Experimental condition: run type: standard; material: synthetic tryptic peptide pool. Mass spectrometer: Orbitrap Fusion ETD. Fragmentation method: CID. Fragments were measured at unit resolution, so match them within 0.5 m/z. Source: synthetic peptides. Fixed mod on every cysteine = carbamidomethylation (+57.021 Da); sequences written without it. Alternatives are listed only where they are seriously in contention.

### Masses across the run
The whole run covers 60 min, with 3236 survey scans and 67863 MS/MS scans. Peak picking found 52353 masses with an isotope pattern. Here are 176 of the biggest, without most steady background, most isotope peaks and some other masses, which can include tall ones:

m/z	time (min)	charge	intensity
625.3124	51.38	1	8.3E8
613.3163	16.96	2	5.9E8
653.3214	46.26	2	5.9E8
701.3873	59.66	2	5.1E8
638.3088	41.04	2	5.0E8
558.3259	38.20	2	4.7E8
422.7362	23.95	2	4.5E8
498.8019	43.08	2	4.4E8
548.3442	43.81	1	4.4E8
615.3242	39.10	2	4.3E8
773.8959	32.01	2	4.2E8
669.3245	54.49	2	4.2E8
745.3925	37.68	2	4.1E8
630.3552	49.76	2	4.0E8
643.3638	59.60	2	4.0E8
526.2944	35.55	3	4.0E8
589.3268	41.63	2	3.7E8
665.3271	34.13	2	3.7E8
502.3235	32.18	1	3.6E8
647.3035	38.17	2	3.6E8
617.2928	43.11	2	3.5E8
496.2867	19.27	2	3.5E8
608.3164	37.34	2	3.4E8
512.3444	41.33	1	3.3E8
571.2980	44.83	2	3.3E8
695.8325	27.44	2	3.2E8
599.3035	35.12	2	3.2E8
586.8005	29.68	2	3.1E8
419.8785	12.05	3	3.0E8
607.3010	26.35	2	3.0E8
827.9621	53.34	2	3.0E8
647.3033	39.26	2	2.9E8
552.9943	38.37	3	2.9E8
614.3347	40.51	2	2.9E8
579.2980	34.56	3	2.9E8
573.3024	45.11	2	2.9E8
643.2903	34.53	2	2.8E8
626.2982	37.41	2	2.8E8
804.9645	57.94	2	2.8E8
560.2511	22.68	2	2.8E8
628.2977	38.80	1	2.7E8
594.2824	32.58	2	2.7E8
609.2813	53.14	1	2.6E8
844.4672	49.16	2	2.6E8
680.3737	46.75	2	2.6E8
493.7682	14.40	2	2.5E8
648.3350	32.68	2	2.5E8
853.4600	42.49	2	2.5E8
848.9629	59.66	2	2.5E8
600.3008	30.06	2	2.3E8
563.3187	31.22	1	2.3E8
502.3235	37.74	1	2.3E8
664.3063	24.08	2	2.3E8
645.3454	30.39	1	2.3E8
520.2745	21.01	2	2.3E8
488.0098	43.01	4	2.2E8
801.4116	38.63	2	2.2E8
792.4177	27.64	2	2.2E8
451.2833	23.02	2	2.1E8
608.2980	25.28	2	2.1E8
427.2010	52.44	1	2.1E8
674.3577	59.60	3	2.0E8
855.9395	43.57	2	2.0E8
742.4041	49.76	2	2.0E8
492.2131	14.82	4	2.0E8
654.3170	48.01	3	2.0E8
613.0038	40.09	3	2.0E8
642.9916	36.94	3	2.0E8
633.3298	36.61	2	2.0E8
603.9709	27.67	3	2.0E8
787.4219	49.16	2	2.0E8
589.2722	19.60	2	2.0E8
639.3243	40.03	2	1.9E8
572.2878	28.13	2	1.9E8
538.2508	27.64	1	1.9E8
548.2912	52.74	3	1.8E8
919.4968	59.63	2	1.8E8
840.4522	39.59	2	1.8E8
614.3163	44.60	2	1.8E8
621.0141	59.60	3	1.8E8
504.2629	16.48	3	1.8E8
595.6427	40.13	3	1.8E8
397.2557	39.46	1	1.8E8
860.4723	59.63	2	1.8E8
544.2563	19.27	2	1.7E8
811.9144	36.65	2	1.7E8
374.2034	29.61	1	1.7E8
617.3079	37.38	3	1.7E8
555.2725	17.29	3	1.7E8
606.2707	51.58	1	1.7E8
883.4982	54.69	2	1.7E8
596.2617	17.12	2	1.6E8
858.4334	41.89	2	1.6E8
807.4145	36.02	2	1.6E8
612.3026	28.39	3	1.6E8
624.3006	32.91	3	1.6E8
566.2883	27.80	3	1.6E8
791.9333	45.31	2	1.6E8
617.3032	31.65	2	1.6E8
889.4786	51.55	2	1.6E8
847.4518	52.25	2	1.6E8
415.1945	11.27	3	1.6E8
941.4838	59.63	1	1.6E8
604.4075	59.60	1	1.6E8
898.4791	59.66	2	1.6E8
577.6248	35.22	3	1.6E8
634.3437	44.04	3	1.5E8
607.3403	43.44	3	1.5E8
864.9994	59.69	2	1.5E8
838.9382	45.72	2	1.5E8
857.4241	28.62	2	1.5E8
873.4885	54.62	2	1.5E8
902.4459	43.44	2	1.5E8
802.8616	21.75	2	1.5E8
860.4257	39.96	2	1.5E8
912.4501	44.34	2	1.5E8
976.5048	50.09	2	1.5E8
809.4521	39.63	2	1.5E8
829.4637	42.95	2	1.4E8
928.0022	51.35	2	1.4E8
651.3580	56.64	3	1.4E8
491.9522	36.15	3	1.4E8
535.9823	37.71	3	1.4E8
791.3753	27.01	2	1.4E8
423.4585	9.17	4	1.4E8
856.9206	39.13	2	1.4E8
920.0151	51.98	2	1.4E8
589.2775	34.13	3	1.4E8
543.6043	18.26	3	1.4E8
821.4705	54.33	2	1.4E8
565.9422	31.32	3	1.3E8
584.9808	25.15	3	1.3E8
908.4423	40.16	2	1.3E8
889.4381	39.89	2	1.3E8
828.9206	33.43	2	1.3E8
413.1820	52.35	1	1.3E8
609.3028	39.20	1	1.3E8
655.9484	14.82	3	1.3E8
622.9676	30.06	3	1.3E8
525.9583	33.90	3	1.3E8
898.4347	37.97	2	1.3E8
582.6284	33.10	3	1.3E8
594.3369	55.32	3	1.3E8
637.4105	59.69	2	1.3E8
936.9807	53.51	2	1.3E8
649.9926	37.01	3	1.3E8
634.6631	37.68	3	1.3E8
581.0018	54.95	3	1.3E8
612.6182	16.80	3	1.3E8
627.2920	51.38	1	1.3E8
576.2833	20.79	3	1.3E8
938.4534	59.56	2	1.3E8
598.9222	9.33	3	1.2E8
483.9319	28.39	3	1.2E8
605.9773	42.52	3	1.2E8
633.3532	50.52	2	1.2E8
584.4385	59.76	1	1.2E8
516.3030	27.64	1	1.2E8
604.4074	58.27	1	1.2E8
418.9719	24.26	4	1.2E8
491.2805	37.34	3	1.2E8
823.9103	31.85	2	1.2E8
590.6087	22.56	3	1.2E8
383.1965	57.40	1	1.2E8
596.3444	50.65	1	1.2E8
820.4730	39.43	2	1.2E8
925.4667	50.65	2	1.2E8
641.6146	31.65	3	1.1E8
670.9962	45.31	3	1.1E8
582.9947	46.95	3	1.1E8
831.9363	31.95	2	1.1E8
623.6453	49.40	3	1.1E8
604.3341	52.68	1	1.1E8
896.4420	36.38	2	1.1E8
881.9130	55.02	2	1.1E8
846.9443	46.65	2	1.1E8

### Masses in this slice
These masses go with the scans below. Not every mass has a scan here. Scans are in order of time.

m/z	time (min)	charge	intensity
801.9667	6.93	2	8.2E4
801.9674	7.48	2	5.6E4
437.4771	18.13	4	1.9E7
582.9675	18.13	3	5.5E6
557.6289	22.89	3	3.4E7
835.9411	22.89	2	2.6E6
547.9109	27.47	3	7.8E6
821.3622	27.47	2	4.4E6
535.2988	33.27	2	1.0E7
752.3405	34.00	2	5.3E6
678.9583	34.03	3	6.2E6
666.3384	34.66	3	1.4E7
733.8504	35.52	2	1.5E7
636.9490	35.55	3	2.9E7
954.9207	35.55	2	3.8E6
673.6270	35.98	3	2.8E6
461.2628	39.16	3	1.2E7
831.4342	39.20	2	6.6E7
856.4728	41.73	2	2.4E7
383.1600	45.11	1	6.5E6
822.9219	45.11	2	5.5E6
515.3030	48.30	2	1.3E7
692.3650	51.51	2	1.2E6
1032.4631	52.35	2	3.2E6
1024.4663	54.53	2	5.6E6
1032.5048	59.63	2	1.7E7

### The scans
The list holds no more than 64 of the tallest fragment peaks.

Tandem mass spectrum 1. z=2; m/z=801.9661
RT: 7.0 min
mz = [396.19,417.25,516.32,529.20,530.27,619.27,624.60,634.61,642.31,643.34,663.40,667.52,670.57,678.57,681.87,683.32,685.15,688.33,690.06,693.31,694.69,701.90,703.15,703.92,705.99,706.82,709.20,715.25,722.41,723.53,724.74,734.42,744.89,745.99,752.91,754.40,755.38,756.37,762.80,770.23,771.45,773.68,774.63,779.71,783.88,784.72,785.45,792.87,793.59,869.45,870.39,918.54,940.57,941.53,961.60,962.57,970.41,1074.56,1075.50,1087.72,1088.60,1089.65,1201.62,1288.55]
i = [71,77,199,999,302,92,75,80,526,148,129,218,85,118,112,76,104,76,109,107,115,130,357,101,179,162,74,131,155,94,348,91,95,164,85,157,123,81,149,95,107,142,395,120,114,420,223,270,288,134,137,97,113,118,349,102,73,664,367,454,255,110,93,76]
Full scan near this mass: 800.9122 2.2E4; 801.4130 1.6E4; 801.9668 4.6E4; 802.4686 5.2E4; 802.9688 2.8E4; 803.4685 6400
Proposed sequence: VVFGIFANILPVGEK (0.99)
Fragment assignments: y5 529.20; y6 642.31; y8 869.45; y9 940.57; y10 1087.72; y13^2 703.15; b5 516.32; b6 663.40; b7 734.42; b9 961.60; b10 1074.56; precursor-H2O^2 792.87; y5+i 530.27; y6+i 643.34; b9+i 962.57; b10+i 1075.50; y10+i 1088.60

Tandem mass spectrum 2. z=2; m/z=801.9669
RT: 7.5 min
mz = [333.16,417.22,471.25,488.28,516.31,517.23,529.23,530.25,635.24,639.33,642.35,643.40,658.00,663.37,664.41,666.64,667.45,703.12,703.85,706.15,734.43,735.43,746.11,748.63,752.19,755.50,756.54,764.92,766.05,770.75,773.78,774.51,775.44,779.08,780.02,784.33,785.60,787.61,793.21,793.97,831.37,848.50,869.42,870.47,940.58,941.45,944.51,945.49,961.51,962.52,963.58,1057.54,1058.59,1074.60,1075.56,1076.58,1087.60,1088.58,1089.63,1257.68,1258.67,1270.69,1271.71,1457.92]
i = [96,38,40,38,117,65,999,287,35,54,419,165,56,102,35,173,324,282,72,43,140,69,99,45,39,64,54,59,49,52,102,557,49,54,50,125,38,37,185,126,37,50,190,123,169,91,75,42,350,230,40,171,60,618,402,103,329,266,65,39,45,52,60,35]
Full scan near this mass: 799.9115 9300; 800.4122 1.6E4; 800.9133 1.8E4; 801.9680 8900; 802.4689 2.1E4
The same precursor as scan 1. Shared peaks include that scan's b9, b10, y5, y6, y8, y9, y10 and y13^2.
Proposed sequence: VVFGIFANILPVGEK (0.99)
Fragment assignments: y3 333.16; y5 529.23; y6 642.35; y7 755.50; y8 869.42; y9 940.58; y10 1087.60; y12 1257.68; y13^2 703.12; b5 516.31; b6 663.37; b7 734.43; b8 848.50; b9 961.51; b10 1074.60; b12 1270.69; b8-NH3 831.37; b9-NH3 944.51; b10-NH3 1057.54; a5 488.28; precursor-H2O^2 793.21; y5+i 530.25; y6+i 643.40; b6+i 664.41; b7+i 735.43; y8+i 870.47; y9+i 941.45; b9-NH3+i 945.49; b9+i 962.52; b10-NH3+i 1058.59; b10+i 1075.56; y10+i 1088.58

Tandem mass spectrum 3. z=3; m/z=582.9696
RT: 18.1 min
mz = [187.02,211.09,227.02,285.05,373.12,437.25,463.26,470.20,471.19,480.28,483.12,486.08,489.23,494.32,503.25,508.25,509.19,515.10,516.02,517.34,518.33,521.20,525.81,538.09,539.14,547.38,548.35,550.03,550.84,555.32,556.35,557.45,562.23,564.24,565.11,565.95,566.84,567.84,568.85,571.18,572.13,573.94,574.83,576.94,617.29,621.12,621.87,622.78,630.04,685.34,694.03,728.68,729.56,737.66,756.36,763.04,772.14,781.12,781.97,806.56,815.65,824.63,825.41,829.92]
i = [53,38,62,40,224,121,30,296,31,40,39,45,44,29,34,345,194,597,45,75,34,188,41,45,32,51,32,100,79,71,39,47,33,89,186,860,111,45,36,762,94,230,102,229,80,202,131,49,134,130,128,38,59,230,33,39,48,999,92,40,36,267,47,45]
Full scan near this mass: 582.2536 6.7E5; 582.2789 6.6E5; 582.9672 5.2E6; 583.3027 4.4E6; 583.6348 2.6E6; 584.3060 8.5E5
Proposed sequence: VSSSQQPPLHSLSSHR (0.99)
Fragment assignments: y9^2 517.34; y10^2 565.95; y11^2 630.04; y12^2 694.03; y13^2 737.66; y14^2 781.12; y14^3 521.20; y15^2 824.63; y15^3 550.03; b2 187.02; b5 489.23; b6 617.29; y9-H2O^2 508.25; precursor-H2O^3 576.94

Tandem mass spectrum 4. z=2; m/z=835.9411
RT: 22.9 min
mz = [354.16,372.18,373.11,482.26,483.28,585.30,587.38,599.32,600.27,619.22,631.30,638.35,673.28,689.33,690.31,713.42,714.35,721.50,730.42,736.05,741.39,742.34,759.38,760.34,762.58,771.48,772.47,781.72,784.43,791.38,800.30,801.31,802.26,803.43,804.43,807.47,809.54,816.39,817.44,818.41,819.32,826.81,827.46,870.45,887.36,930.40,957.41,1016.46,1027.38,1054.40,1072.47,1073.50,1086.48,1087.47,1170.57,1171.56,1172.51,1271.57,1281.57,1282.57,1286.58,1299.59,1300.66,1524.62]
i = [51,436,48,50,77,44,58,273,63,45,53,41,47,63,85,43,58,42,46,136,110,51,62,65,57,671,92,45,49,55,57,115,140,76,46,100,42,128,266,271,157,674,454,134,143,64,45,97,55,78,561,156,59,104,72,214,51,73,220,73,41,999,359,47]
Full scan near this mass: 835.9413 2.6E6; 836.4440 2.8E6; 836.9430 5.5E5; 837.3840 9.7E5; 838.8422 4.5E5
Proposed sequence: EVRSLGVESDVQPQK (0.99)
Fragment assignments: y3 372.18; y5 599.32; y6 714.35; y7 801.31; y8 930.40; y10 1086.48; y12 1286.58; y14^2 771.48; b5 585.30; b7 741.39; b8 870.45; b9 957.41; b10 1072.47; b11 1171.56; b12 1299.59; b14 1524.62; y3-H2O 354.16; y4-H2O 482.26; y4-NH3 483.28; y7-NH3 784.43; b10-H2O 1054.40; b12-H2O 1281.57; precursor-H2O^2 826.81; y3+i 373.11; b7+i 742.34; b10+i 1073.50; b11+i 1172.51; b12+i 1300.66

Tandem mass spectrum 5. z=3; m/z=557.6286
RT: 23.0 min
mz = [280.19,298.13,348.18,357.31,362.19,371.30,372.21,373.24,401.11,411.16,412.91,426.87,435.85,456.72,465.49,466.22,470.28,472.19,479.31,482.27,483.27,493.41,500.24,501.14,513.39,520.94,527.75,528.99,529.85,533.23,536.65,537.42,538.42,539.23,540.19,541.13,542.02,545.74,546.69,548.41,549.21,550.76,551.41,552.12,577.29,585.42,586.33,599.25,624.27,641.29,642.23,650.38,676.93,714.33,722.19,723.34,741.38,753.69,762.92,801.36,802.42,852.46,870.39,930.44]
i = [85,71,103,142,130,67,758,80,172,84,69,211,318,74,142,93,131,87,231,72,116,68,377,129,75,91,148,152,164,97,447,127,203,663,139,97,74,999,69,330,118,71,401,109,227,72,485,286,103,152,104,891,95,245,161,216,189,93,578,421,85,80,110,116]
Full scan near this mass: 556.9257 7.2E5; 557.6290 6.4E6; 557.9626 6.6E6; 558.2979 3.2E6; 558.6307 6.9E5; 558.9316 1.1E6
The same neutral mass as scan 4, in a different charge state and at about the same time. Recurring here: scan 4's b5, b7, b8, y3, y5, y6, y7 and y8.
Proposed sequence: EVRSLGVESDVQPQK (0.99)
Fragment assignments: y3 372.21; y4 500.24; y5 599.25; y6 714.33; y7 801.36; y7^2 401.11; y8 930.44; y8^2 466.22; y13^2 722.19; b4 472.19; b5 585.42; b7 741.38; b7^2 371.30; b8 870.39; b8^2 435.85; b9^2 479.31; b10^2 536.65; b11^2 586.33; b12^2 650.38; b14^2 762.92; y4-H2O 482.27; y8-H2O^2 456.72; b6-H2O 624.27; b7-H2O 723.34; b7-H2O^2 362.19; b8-H2O 852.46; b8-H2O^2 426.87; b9-H2O^2 470.28; b10-H2O^2 527.75; b11-H2O^2 577.29; b12-H2O^2 641.29; y3+i 373.24; y4+i 501.14; y7+i 802.42

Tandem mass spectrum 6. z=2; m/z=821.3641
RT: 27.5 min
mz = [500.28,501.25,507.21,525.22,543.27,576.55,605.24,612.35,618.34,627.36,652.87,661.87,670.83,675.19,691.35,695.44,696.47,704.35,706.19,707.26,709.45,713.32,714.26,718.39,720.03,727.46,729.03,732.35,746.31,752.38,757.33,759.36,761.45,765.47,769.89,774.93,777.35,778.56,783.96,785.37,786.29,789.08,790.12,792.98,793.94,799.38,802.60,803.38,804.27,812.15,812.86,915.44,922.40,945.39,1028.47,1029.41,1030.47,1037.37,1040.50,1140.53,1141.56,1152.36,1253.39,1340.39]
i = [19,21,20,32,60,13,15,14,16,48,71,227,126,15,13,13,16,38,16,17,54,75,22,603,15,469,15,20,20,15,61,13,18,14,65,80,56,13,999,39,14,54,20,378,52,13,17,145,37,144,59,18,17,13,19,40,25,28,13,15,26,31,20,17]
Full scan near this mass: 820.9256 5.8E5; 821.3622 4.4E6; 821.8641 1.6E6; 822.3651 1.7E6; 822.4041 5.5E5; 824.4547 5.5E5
Proposed sequence: HLGHCTDTDDTSLLG (0.99)
Fragment assignments: b10 1152.36; b12^2 670.83; b13^2 727.46; b14^2 783.96; b12-H2O^2 661.87; b13-H2O^2 718.39; b14-H2O^2 774.93; b7-H2O or y8-H2O 803.38; precursor-H2O^2 812.15

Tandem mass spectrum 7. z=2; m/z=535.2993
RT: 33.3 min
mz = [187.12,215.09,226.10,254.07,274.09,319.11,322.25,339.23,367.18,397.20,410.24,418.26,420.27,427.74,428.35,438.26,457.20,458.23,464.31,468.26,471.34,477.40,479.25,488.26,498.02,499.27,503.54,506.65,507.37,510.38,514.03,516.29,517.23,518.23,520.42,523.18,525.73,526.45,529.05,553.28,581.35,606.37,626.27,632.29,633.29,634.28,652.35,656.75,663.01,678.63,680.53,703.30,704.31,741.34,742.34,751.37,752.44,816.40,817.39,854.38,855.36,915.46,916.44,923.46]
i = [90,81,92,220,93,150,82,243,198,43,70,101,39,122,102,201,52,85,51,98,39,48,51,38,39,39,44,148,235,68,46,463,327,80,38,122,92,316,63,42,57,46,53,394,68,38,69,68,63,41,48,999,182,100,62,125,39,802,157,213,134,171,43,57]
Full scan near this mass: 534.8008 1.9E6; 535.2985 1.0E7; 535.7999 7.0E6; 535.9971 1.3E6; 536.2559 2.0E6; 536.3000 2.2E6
Proposed sequence: GPVLADVVGDK (0.99)
Fragment assignments: y3 319.11; y4 418.26; y5 517.23; y6 632.29; y7 703.30; y8 816.40; y9 915.46; y9^2 458.23; y10^2 506.65; b3 254.07; b4 367.18; b5 438.26; b6 553.28; b7 652.35; b8 751.37; b10 923.46; y5-H2O 499.27; b5-H2O 420.27; a3 226.10; a4 339.23; a5 410.24; precursor-H2O^2 526.45; y5+i 518.23; y6+i 633.29; y7+i 704.31; b8+i 752.44; y8+i 817.39; y9+i 916.44

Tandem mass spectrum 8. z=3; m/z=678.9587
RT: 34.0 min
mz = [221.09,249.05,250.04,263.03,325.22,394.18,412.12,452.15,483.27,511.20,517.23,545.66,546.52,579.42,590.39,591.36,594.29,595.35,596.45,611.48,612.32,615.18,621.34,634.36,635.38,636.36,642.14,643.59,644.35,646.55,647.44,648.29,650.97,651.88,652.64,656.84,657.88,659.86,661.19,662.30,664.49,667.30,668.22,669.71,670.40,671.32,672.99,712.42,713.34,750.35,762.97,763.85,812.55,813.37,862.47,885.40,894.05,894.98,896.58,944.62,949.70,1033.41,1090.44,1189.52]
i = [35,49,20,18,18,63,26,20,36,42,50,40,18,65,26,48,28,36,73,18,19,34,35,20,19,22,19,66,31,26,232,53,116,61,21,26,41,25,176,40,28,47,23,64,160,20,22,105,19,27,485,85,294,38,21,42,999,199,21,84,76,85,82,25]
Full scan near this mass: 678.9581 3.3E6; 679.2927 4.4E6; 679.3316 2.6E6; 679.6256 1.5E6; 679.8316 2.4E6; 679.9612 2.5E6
Proposed sequence: FTYVTELNNDM(+15.99)EM(+15.99)MHK (0.35); alternatively FTYVTELNNDM(+15.99)EMM(+15.99)HK (0.35); alternatively FTYVTELNNDMEM(+15.99)M(+15.99)HK (0.20)
The doubt is over which residue is modified.
Fragment assignments for the first candidate: y9^2 591.36; y11^2 712.42; y12^2 762.97; y13^2 812.55; y14^2 894.05; y15^2 944.62; b2 249.05; b3 412.12; b4 511.20; b5 612.32; b3-H2O 394.18; b5-H2O 594.29; a2 221.09

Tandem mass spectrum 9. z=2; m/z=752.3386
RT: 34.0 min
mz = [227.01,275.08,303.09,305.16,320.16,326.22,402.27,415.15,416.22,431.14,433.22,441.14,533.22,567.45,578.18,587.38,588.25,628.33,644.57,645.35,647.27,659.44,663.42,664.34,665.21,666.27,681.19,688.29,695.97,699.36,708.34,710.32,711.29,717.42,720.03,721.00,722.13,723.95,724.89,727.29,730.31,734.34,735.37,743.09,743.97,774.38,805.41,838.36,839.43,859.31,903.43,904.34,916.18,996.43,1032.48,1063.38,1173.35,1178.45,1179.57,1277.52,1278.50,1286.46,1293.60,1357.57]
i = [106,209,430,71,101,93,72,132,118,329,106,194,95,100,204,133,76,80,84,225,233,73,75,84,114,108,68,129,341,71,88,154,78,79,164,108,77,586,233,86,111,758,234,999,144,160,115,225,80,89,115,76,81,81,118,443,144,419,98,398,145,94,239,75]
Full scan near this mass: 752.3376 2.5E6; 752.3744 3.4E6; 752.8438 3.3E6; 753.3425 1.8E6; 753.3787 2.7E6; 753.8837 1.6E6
Proposed sequence: PEVDCEEGWALAK (0.90)
Fragment assignments: y4 402.27; y5 588.25; y6 645.35; y7 774.38; y8 903.43; y9 1063.38; y10 1178.45; y11 1277.52; b2 227.01; b3 326.22; b4 441.14; b6 730.31; b7 859.31; b8 916.18; b10 1173.35; b11 1286.46; b12 1357.57; y6-NH3 628.33; precursor-H2O^2 743.09; y8+i 904.34; y10+i 1179.57; y11+i 1278.50

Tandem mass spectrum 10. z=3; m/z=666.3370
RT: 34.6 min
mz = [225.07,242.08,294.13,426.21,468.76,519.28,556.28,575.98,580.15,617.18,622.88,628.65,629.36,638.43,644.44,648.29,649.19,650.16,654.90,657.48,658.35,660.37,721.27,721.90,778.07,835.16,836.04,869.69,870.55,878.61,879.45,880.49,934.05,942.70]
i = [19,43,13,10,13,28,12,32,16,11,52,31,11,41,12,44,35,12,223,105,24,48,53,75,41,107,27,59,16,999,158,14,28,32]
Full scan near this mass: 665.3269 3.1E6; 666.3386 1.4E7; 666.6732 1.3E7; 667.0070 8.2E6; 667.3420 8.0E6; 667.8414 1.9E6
Proposed sequence: LQSNIQYITRFCNPSR (0.98)
Fragment assignments: y9^2 575.98; y10^2 657.48; y11^2 721.27; y12^2 778.07; y13^2 835.16; y14^2 878.61; b2 242.08; y10-H2O^2 648.29; precursor-H2O^3 660.37

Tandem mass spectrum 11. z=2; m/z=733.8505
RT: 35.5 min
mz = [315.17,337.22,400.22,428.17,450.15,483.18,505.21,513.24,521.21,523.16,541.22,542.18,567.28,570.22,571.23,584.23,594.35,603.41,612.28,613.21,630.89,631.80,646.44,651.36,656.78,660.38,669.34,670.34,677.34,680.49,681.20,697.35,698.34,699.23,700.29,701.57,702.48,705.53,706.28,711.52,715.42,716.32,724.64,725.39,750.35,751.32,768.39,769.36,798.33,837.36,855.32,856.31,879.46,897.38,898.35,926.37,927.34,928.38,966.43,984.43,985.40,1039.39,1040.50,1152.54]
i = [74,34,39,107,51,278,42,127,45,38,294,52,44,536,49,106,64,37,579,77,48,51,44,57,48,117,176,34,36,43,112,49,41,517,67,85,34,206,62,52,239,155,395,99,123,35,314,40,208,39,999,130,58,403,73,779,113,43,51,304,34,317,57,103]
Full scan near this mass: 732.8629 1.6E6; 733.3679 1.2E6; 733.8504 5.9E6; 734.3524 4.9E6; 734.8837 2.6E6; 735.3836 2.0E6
Proposed sequence: GPCLLAGVESPTHE (0.99)
Fragment assignments: y4 483.18; y5 570.22; y6 699.23; y7 798.33; y8 855.32; y9 926.37; y10 1039.39; y11 1152.54; y12^2 656.78; y13^2 705.53; b3 315.17; b4 428.17; b5 541.22; b6 612.28; b7 669.34; b8 768.39; b9 897.38; b10 984.43; b13^2 660.38; y6-H2O 681.20; y8-H2O 837.36; b5-H2O 523.16; b6-H2O 594.35; b7-H2O 651.36; b8-H2O 750.35; b9-H2O 879.46; b10-H2O 966.43; a5 513.24; a6 584.23; precursor-H2O^2 724.64; b5+i 542.18; y5+i 571.23; b6+i 613.21; b7+i 670.34; y6+i 700.29; b8-H2O+i 751.32; b8+i 769.36; y8+i 856.31; b9+i 898.35; y9+i 927.34; b10+i 985.40; y10+i 1040.50

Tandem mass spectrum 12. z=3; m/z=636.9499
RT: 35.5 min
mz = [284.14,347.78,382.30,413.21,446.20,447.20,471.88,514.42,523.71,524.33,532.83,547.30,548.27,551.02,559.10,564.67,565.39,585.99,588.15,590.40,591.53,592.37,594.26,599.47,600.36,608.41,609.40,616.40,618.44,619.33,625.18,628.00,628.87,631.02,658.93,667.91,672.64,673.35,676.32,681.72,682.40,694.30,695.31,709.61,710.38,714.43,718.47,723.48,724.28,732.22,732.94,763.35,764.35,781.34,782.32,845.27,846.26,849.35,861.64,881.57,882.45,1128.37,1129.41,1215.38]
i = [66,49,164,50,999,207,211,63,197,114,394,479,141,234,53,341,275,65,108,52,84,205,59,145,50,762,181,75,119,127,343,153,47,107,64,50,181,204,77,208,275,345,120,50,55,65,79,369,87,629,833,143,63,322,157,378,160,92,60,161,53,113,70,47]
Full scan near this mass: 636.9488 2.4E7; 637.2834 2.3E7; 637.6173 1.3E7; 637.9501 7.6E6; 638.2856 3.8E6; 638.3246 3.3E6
Proposed sequence: TCDHPYAPWSFTPSSR (0.90)
Fragment assignments: y4 446.20; y5 547.30; y6 694.30; y6^2 347.78; y7 781.34; y9^2 532.83; b7 845.27; b8^2 471.88; b9 1128.37; b9^2 564.67; b10 1215.38; b10^2 608.41; b11^2 681.72; b12^2 732.22; y6-H2O 676.32; y7-H2O 763.35; y9-H2O^2 523.71; b10-H2O^2 599.47; b12-H2O^2 723.48; precursor-H2O^3 631.02; y4+i 447.20; y5+i 548.27; y6+i 695.31; y7+i 782.32; b7+i 846.26; b9+i 1129.41

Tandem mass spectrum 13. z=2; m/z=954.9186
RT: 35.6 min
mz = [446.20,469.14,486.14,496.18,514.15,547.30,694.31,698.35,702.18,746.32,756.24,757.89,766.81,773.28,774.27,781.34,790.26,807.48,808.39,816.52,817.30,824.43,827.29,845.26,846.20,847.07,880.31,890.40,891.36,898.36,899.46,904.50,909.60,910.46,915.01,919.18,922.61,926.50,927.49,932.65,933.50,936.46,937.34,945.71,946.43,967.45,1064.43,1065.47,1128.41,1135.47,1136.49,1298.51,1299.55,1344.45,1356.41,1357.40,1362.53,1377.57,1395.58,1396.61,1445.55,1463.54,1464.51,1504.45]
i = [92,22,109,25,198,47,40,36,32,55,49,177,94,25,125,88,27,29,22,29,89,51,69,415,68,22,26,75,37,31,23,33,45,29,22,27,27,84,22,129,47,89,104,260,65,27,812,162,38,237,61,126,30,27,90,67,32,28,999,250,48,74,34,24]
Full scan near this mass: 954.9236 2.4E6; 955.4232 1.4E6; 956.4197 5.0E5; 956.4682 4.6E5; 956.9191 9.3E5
Same neutral mass as scan 12, in a different charge state and at about the same time. The peaks in common include that scan's b7, b9, y4, y5, y6 and y7.
Proposed sequence: TCDHPYAPWSFTPSSR (0.99)
Fragment assignments: y4 446.20; y5 547.30; y6 694.31; y7 781.34; y8 967.45; y9 1064.43; y10 1135.47; y11 1298.51; y12 1395.58; y12^2 698.35; y13^2 766.81; y15^2 904.50; b4 514.15; b6 774.27; b7 845.26; b9 1128.41; b11 1362.53; b12 1463.54; y12-H2O 1377.57; y13-H2O^2 757.89; b4-H2O 496.18; b6-H2O 756.24; b7-H2O 827.29; b11-H2O 1344.45; b12-H2O 1445.55; a4 486.14; a6 746.32; a7 817.30; precursor-H2O^2 945.71; b7+i 846.20; y9+i 1065.47; y10+i 1136.49; y11+i 1299.55; y12+i 1396.61; b12+i 1464.51

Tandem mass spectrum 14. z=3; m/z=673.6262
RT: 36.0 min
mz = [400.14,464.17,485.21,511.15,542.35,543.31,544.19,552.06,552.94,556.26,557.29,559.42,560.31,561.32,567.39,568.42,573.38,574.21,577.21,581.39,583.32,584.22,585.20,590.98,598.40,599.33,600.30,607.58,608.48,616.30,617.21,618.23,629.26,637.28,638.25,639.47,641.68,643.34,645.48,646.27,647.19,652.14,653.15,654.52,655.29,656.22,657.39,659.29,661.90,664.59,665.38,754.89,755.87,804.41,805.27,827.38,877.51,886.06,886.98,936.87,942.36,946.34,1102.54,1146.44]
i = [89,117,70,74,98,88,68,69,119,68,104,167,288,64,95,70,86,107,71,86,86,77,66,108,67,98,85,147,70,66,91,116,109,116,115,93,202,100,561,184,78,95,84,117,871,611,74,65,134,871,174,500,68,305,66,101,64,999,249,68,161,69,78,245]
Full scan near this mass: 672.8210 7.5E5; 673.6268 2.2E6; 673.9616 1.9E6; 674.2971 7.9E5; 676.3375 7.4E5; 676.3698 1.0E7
Proposed sequence: FTYVTELNNDMEM(+15.99)MHK (0.35); alternatively FTYVTELNNDMEMM(+15.99)HK (0.30); alternatively FTYVTELNNDM(+15.99)EMMHK (0.25)
The doubt is over which residue is modified.
Fragment assignments for the first candidate: y9^2 583.32; y12^2 754.89; y13^2 804.41; y14^2 886.06; b4 511.15; b10^2 599.33; b11^2 664.59

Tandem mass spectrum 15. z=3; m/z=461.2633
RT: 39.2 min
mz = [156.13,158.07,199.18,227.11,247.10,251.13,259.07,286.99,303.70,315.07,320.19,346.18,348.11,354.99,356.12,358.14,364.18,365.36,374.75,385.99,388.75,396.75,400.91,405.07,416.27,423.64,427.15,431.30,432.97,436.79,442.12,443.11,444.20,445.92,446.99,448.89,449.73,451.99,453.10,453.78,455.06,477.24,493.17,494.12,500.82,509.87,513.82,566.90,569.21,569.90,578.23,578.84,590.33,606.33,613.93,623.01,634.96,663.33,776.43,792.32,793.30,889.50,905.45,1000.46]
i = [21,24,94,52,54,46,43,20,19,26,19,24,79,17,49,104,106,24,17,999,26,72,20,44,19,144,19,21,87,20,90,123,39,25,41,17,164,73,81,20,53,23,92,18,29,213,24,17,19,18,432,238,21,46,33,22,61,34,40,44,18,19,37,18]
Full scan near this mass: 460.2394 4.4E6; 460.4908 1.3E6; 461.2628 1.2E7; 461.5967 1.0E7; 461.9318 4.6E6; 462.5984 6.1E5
Proposed sequence: LLHLIWIHAEH (0.99)
Fragment assignments: y1 156.13; y3 356.12; y4 493.17; y4^2 247.10; y5 606.33; y6 792.32; y6^2 396.75; y7 905.45; y7^2 453.10; y8^2 509.87; y9^2 578.23; y9^3 385.99; y10^2 634.96; y10^3 423.64; b2 227.11; b3 364.18; b4 477.24; b5 590.33; b6 776.43; b6^2 388.75; b7 889.50; b8^2 513.82; b10^2 613.93; b3-H2O 346.18; a2 199.18; b3+i 365.36; y4+i 494.12; y6+i 793.30

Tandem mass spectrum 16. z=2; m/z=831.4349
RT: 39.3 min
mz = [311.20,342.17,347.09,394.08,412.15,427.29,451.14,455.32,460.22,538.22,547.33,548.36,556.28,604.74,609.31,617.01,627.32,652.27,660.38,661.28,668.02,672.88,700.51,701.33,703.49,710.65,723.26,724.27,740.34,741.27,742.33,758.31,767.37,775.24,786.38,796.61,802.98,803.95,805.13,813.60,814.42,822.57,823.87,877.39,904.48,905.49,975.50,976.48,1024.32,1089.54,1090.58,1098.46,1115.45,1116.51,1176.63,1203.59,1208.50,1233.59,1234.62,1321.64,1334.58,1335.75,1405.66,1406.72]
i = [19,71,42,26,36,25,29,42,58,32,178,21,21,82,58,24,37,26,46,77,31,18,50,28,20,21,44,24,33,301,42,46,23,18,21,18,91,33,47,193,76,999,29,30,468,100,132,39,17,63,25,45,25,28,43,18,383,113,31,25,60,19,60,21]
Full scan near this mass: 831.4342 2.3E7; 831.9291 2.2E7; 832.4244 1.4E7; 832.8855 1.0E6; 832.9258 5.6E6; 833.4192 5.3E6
Proposed sequence: QQATGSNAPFLSLTAR (0.99)
Fragment assignments: y3 347.09; y4 460.22; y5 547.33; y6 660.38; y8 904.48; y9 975.50; y10 1089.54; y11 1176.63; y12 1233.59; y13 1334.58; y14 1405.66; y14^2 703.49; y15^2 767.37; b8 758.31; b11 1115.45; b4-NH3 412.15; b6-NH3 556.28; b8-H2O 740.34; b8-NH3 741.27; b11-NH3 1098.46; precursor-H2O^2 822.57; y5+i 548.36; b8-NH3+i 742.33; y8+i 905.49; y9+i 976.48; y10+i 1090.58; y12+i 1234.62; y13+i 1335.75; y14+i 1406.72

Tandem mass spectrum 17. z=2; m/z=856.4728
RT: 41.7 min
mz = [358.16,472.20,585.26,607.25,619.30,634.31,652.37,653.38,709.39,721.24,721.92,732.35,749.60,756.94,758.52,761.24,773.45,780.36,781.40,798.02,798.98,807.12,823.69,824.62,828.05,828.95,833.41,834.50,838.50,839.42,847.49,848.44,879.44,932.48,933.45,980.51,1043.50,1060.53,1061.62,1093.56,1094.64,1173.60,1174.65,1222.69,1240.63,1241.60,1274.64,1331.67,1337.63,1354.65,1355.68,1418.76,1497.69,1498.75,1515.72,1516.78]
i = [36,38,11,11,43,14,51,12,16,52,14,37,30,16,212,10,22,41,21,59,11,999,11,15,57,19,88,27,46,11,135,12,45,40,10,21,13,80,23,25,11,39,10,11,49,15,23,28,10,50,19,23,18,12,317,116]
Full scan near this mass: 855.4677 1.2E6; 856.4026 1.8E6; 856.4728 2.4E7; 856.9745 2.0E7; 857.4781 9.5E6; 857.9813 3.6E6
Proposed sequence: VPPSGTIQVTLFNPNK (0.99)
Fragment assignments: y3 358.16; y4 472.20; y5 619.30; y6 732.35; y7 833.41; y8 932.48; y9 1060.53; y10 1173.60; y11 1274.64; y12 1331.67; y13 1418.76; y14 1515.72; y14^2 758.52; y15^2 807.12; b7 652.37; b8 780.36; b9 879.44; b10 980.51; b11 1093.56; b12 1240.63; b13 1354.65; y15-H2O^2 798.02; b7-H2O 634.31; precursor-H2O^2 847.49; b7+i 653.38; b8+i 781.40; y7+i 834.50; y8+i 933.45; y9+i 1061.62; b11+i 1094.64; y10+i 1174.65; b12+i 1241.60; b13+i 1355.68; y14+i 1516.78

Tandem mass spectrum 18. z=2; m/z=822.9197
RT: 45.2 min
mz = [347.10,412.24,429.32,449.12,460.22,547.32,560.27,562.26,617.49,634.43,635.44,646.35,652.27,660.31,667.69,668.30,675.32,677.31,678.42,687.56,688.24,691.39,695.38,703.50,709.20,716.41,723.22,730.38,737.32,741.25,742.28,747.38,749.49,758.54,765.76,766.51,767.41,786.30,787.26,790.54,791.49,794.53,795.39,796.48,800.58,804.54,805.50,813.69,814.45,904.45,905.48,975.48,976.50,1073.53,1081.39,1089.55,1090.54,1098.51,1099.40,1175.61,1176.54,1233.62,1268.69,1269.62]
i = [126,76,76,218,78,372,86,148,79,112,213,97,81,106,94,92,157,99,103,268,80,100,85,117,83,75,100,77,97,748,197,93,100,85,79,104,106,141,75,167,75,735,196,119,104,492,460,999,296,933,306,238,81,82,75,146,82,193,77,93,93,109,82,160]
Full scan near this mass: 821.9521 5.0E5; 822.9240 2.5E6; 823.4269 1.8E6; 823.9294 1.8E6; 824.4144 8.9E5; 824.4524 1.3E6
Against scan 16, the neutral mass is about 17.03 Da lighter. Recurring here: scan 16's y6, y8, y9, y10, y11, y12, y14^2 and y15^2. Shifted by that mass: scan 16's b8 to 741.25, b11 to 1098.51.
Proposed sequence: (-17.03)-QQATGSNAPFLSLTAR (0.99)
Fragment assignments: y3 347.10; y4 460.22; y5 547.32; y6 660.31; y8 904.45; y9 975.48; y10 1089.55; y11 1176.54; y12 1233.62; y12^2 617.49; y14^2 703.50; y15^2 767.41; b4 412.24; b8 741.25; b11 1098.51; b7-H2O 652.27; b8-H2O 723.22; b11-NH3 1081.39; precursor-H2O^2 813.69; b8+i 742.28; y8+i 905.48; y9+i 976.50; y10+i 1090.54; b11+i 1099.40

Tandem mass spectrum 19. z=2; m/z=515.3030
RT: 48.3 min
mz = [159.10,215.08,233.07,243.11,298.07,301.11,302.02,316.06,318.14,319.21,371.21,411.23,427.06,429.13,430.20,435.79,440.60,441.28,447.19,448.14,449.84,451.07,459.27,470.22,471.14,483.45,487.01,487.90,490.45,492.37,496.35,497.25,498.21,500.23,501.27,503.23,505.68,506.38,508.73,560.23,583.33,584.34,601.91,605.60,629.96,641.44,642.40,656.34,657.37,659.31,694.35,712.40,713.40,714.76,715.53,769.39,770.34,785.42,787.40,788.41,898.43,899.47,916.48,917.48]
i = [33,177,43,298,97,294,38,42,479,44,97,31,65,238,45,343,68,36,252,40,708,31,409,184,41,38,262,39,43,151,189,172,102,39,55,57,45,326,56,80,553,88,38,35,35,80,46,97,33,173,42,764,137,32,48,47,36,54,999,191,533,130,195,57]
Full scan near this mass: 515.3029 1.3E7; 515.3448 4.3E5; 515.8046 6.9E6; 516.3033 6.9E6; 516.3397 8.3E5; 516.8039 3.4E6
Proposed sequence: IEKVLEWL (0.99)
Fragment assignments: y2 318.14; y3 447.19; y4 560.23; y5 659.31; y6 787.40; y7 916.48; b2 243.11; b3 371.21; b4 470.22; b5 583.33; b6 712.40; b7 898.43; y2-NH3 301.11; y3-H2O 429.13; y6-H2O 769.39; b6-H2O 694.35; a2 215.08; b7^2 or y7-H2O^2 449.84; precursor-H2O^2 506.38; imm(W) 159.10; y3+i 448.14; b4+i 471.14; b5+i 584.34; b6+i 713.40; y6+i 788.41; y7+i 917.48

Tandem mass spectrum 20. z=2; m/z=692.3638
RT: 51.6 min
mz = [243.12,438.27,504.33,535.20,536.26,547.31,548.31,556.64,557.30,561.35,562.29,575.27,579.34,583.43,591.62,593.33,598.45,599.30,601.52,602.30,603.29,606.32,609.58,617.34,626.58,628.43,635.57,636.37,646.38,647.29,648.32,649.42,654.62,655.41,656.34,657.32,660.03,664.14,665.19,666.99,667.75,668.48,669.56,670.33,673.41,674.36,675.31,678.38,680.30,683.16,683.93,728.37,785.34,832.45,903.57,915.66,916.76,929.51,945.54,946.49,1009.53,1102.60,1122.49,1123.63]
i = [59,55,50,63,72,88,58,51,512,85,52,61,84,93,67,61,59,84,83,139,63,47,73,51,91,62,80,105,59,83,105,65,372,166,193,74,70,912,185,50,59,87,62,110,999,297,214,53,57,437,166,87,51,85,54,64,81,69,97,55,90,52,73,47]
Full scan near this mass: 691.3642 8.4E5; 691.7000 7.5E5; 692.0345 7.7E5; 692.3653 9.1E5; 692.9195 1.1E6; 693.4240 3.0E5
Proposed sequence: MLPLGSEPALNEL (0.70); alternatively another sequence or form (0.30)
Fragment assignments: y6 656.34; y7 785.34; y9 929.51; b6 599.30; b7 728.37; b10 1009.53; y2-H2O 243.12; y11-NH3 1122.49; precursor-H2O^2 683.16; y6+i 657.32

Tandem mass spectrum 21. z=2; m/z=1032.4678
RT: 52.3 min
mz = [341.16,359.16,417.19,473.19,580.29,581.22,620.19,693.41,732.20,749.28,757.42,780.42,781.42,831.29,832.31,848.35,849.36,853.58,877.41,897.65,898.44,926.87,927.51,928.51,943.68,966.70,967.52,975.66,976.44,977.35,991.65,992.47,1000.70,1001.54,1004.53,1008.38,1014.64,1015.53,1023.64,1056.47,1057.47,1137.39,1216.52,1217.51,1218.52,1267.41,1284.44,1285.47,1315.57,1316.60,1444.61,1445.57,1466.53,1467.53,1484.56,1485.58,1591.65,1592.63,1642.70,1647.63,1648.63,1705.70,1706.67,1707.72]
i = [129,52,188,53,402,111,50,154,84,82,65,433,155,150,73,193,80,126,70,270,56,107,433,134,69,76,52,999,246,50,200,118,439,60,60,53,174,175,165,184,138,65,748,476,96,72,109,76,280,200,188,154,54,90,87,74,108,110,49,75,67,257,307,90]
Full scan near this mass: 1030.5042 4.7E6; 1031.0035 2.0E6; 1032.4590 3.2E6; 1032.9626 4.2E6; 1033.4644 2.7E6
Proposed sequence: NPFNM(+15.99)EVCEFSLYLER (0.99)
Fragment assignments: y3 417.19; y4 580.29; y5 693.41; y6 780.42; y7 927.51; y8 1056.47; y9 1216.52; y10 1315.57; y11 1444.61; y12 1591.65; y13 1705.70; y13^2 853.58; y14^2 926.87; y15^2 975.66; b3 359.16; b4 473.19; b5 620.19; b6 749.28; b7 848.35; b8 1008.38; b9 1137.39; b10 1284.44; b12 1484.56; b13 1647.63; b3-H2O 341.16; b6-NH3 732.20; b7-NH3 831.29; b10-NH3 1267.41; b12-H2O 1466.53; b12-NH3 1467.53; precursor-H2O^2 1023.64; y4+i 581.22; y6+i 781.42; b7-NH3+i 832.31; b7+i 849.36; y7+i 928.51; y8+i 1057.47; y9+i 1217.51; b10+i 1285.47; y10+i 1316.60; y11+i 1445.57; b12+i 1485.58; y12+i 1592.63; b13+i 1648.63; y13+i 1706.67

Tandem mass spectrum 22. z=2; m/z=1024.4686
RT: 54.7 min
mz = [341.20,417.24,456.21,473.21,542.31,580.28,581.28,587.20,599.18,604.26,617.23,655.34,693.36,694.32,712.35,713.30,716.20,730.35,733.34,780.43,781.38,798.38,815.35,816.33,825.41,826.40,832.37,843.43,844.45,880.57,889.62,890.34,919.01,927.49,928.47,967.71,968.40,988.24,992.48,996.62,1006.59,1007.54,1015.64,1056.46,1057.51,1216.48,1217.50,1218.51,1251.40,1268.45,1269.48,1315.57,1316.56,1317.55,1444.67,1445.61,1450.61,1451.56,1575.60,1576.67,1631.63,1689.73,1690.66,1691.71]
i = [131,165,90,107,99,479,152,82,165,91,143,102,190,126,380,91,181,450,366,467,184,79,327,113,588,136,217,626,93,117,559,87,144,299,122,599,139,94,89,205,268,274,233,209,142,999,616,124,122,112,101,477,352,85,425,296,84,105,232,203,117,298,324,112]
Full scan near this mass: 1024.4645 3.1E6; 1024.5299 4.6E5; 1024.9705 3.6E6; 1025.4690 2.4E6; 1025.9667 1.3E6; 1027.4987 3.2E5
Relative to scan 21, the neutral mass is about 16.00 Da lighter. Shared peaks include scan 21's y4, y5, y6, y7, y8, y9, y10 and y11. Shifted by that mass: that scan's b5 to 604.26, b6 to 733.34, b7 to 832.37, b8 to 992.48, b10 to 1268.45.
Proposed sequence: NPFNMEVCEFSLYLER (0.99)
Fragment assignments: y3 417.24; y4 580.28; y5 693.36; y6 780.43; y7 927.49; y8 1056.46; y9 1216.48; y10 1315.57; y11 1444.67; y12 1575.60; y13 1689.73; y14^2 919.01; y15^2 967.71; b4 473.21; b5 604.26; b6 733.34; b7 832.37; b8 992.48; b10 1268.45; b13 1631.63; b3-H2O 341.20; b4-NH3 456.21; b5-NH3 587.20; b6-NH3 716.20; b7-NH3 815.35; b10-NH3 1251.40; b12-H2O 1450.61; b12-NH3 1451.56; precursor-H2O^2 1015.64; y4+i 581.28; y6+i 781.38; b7-NH3+i 816.33; y7+i 928.47; y8+i 1057.51; y9+i 1217.50; b10+i 1269.48; y10+i 1316.56; y11+i 1445.61; y12+i 1576.67; y13+i 1690.66

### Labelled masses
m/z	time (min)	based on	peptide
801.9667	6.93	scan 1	VVFGIFANILPVGEK
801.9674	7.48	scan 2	VVFGIFANILPVGEK
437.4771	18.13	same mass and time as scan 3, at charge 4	VSSSQQPPLHSLSSHR
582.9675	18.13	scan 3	VSSSQQPPLHSLSSHR
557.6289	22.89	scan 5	EVRSLGVESDVQPQK
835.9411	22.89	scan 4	EVRSLGVESDVQPQK
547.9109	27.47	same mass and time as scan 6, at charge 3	HLGHCTDTDDTSLLG
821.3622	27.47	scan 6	HLGHCTDTDDTSLLG
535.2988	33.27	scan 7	GPVLADVVGDK
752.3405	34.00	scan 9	PEVDCEEGWALAK
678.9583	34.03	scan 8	FTYVTELNNDM(+15.99)EM(+15.99)MHK (site uncertain)
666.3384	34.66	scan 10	LQSNIQYITRFCNPSR
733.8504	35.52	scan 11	GPCLLAGVESPTHE
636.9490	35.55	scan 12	TCDHPYAPWSFTPSSR
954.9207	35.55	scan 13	TCDHPYAPWSFTPSSR
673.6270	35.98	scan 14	FTYVTELNNDMEM(+15.99)MHK (site uncertain)
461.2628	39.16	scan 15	LLHLIWIHAEH
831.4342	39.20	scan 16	QQATGSNAPFLSLTAR
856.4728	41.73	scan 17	VPPSGTIQVTLFNPNK
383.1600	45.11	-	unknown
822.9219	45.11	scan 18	(-17.03)-QQATGSNAPFLSLTAR
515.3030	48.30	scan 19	IEKVLEWL
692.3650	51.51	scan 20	MLPLGSEPALNEL (uncertain)
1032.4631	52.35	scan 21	NPFNM(+15.99)EVCEFSLYLER
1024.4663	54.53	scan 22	NPFNMEVCEFSLYLER
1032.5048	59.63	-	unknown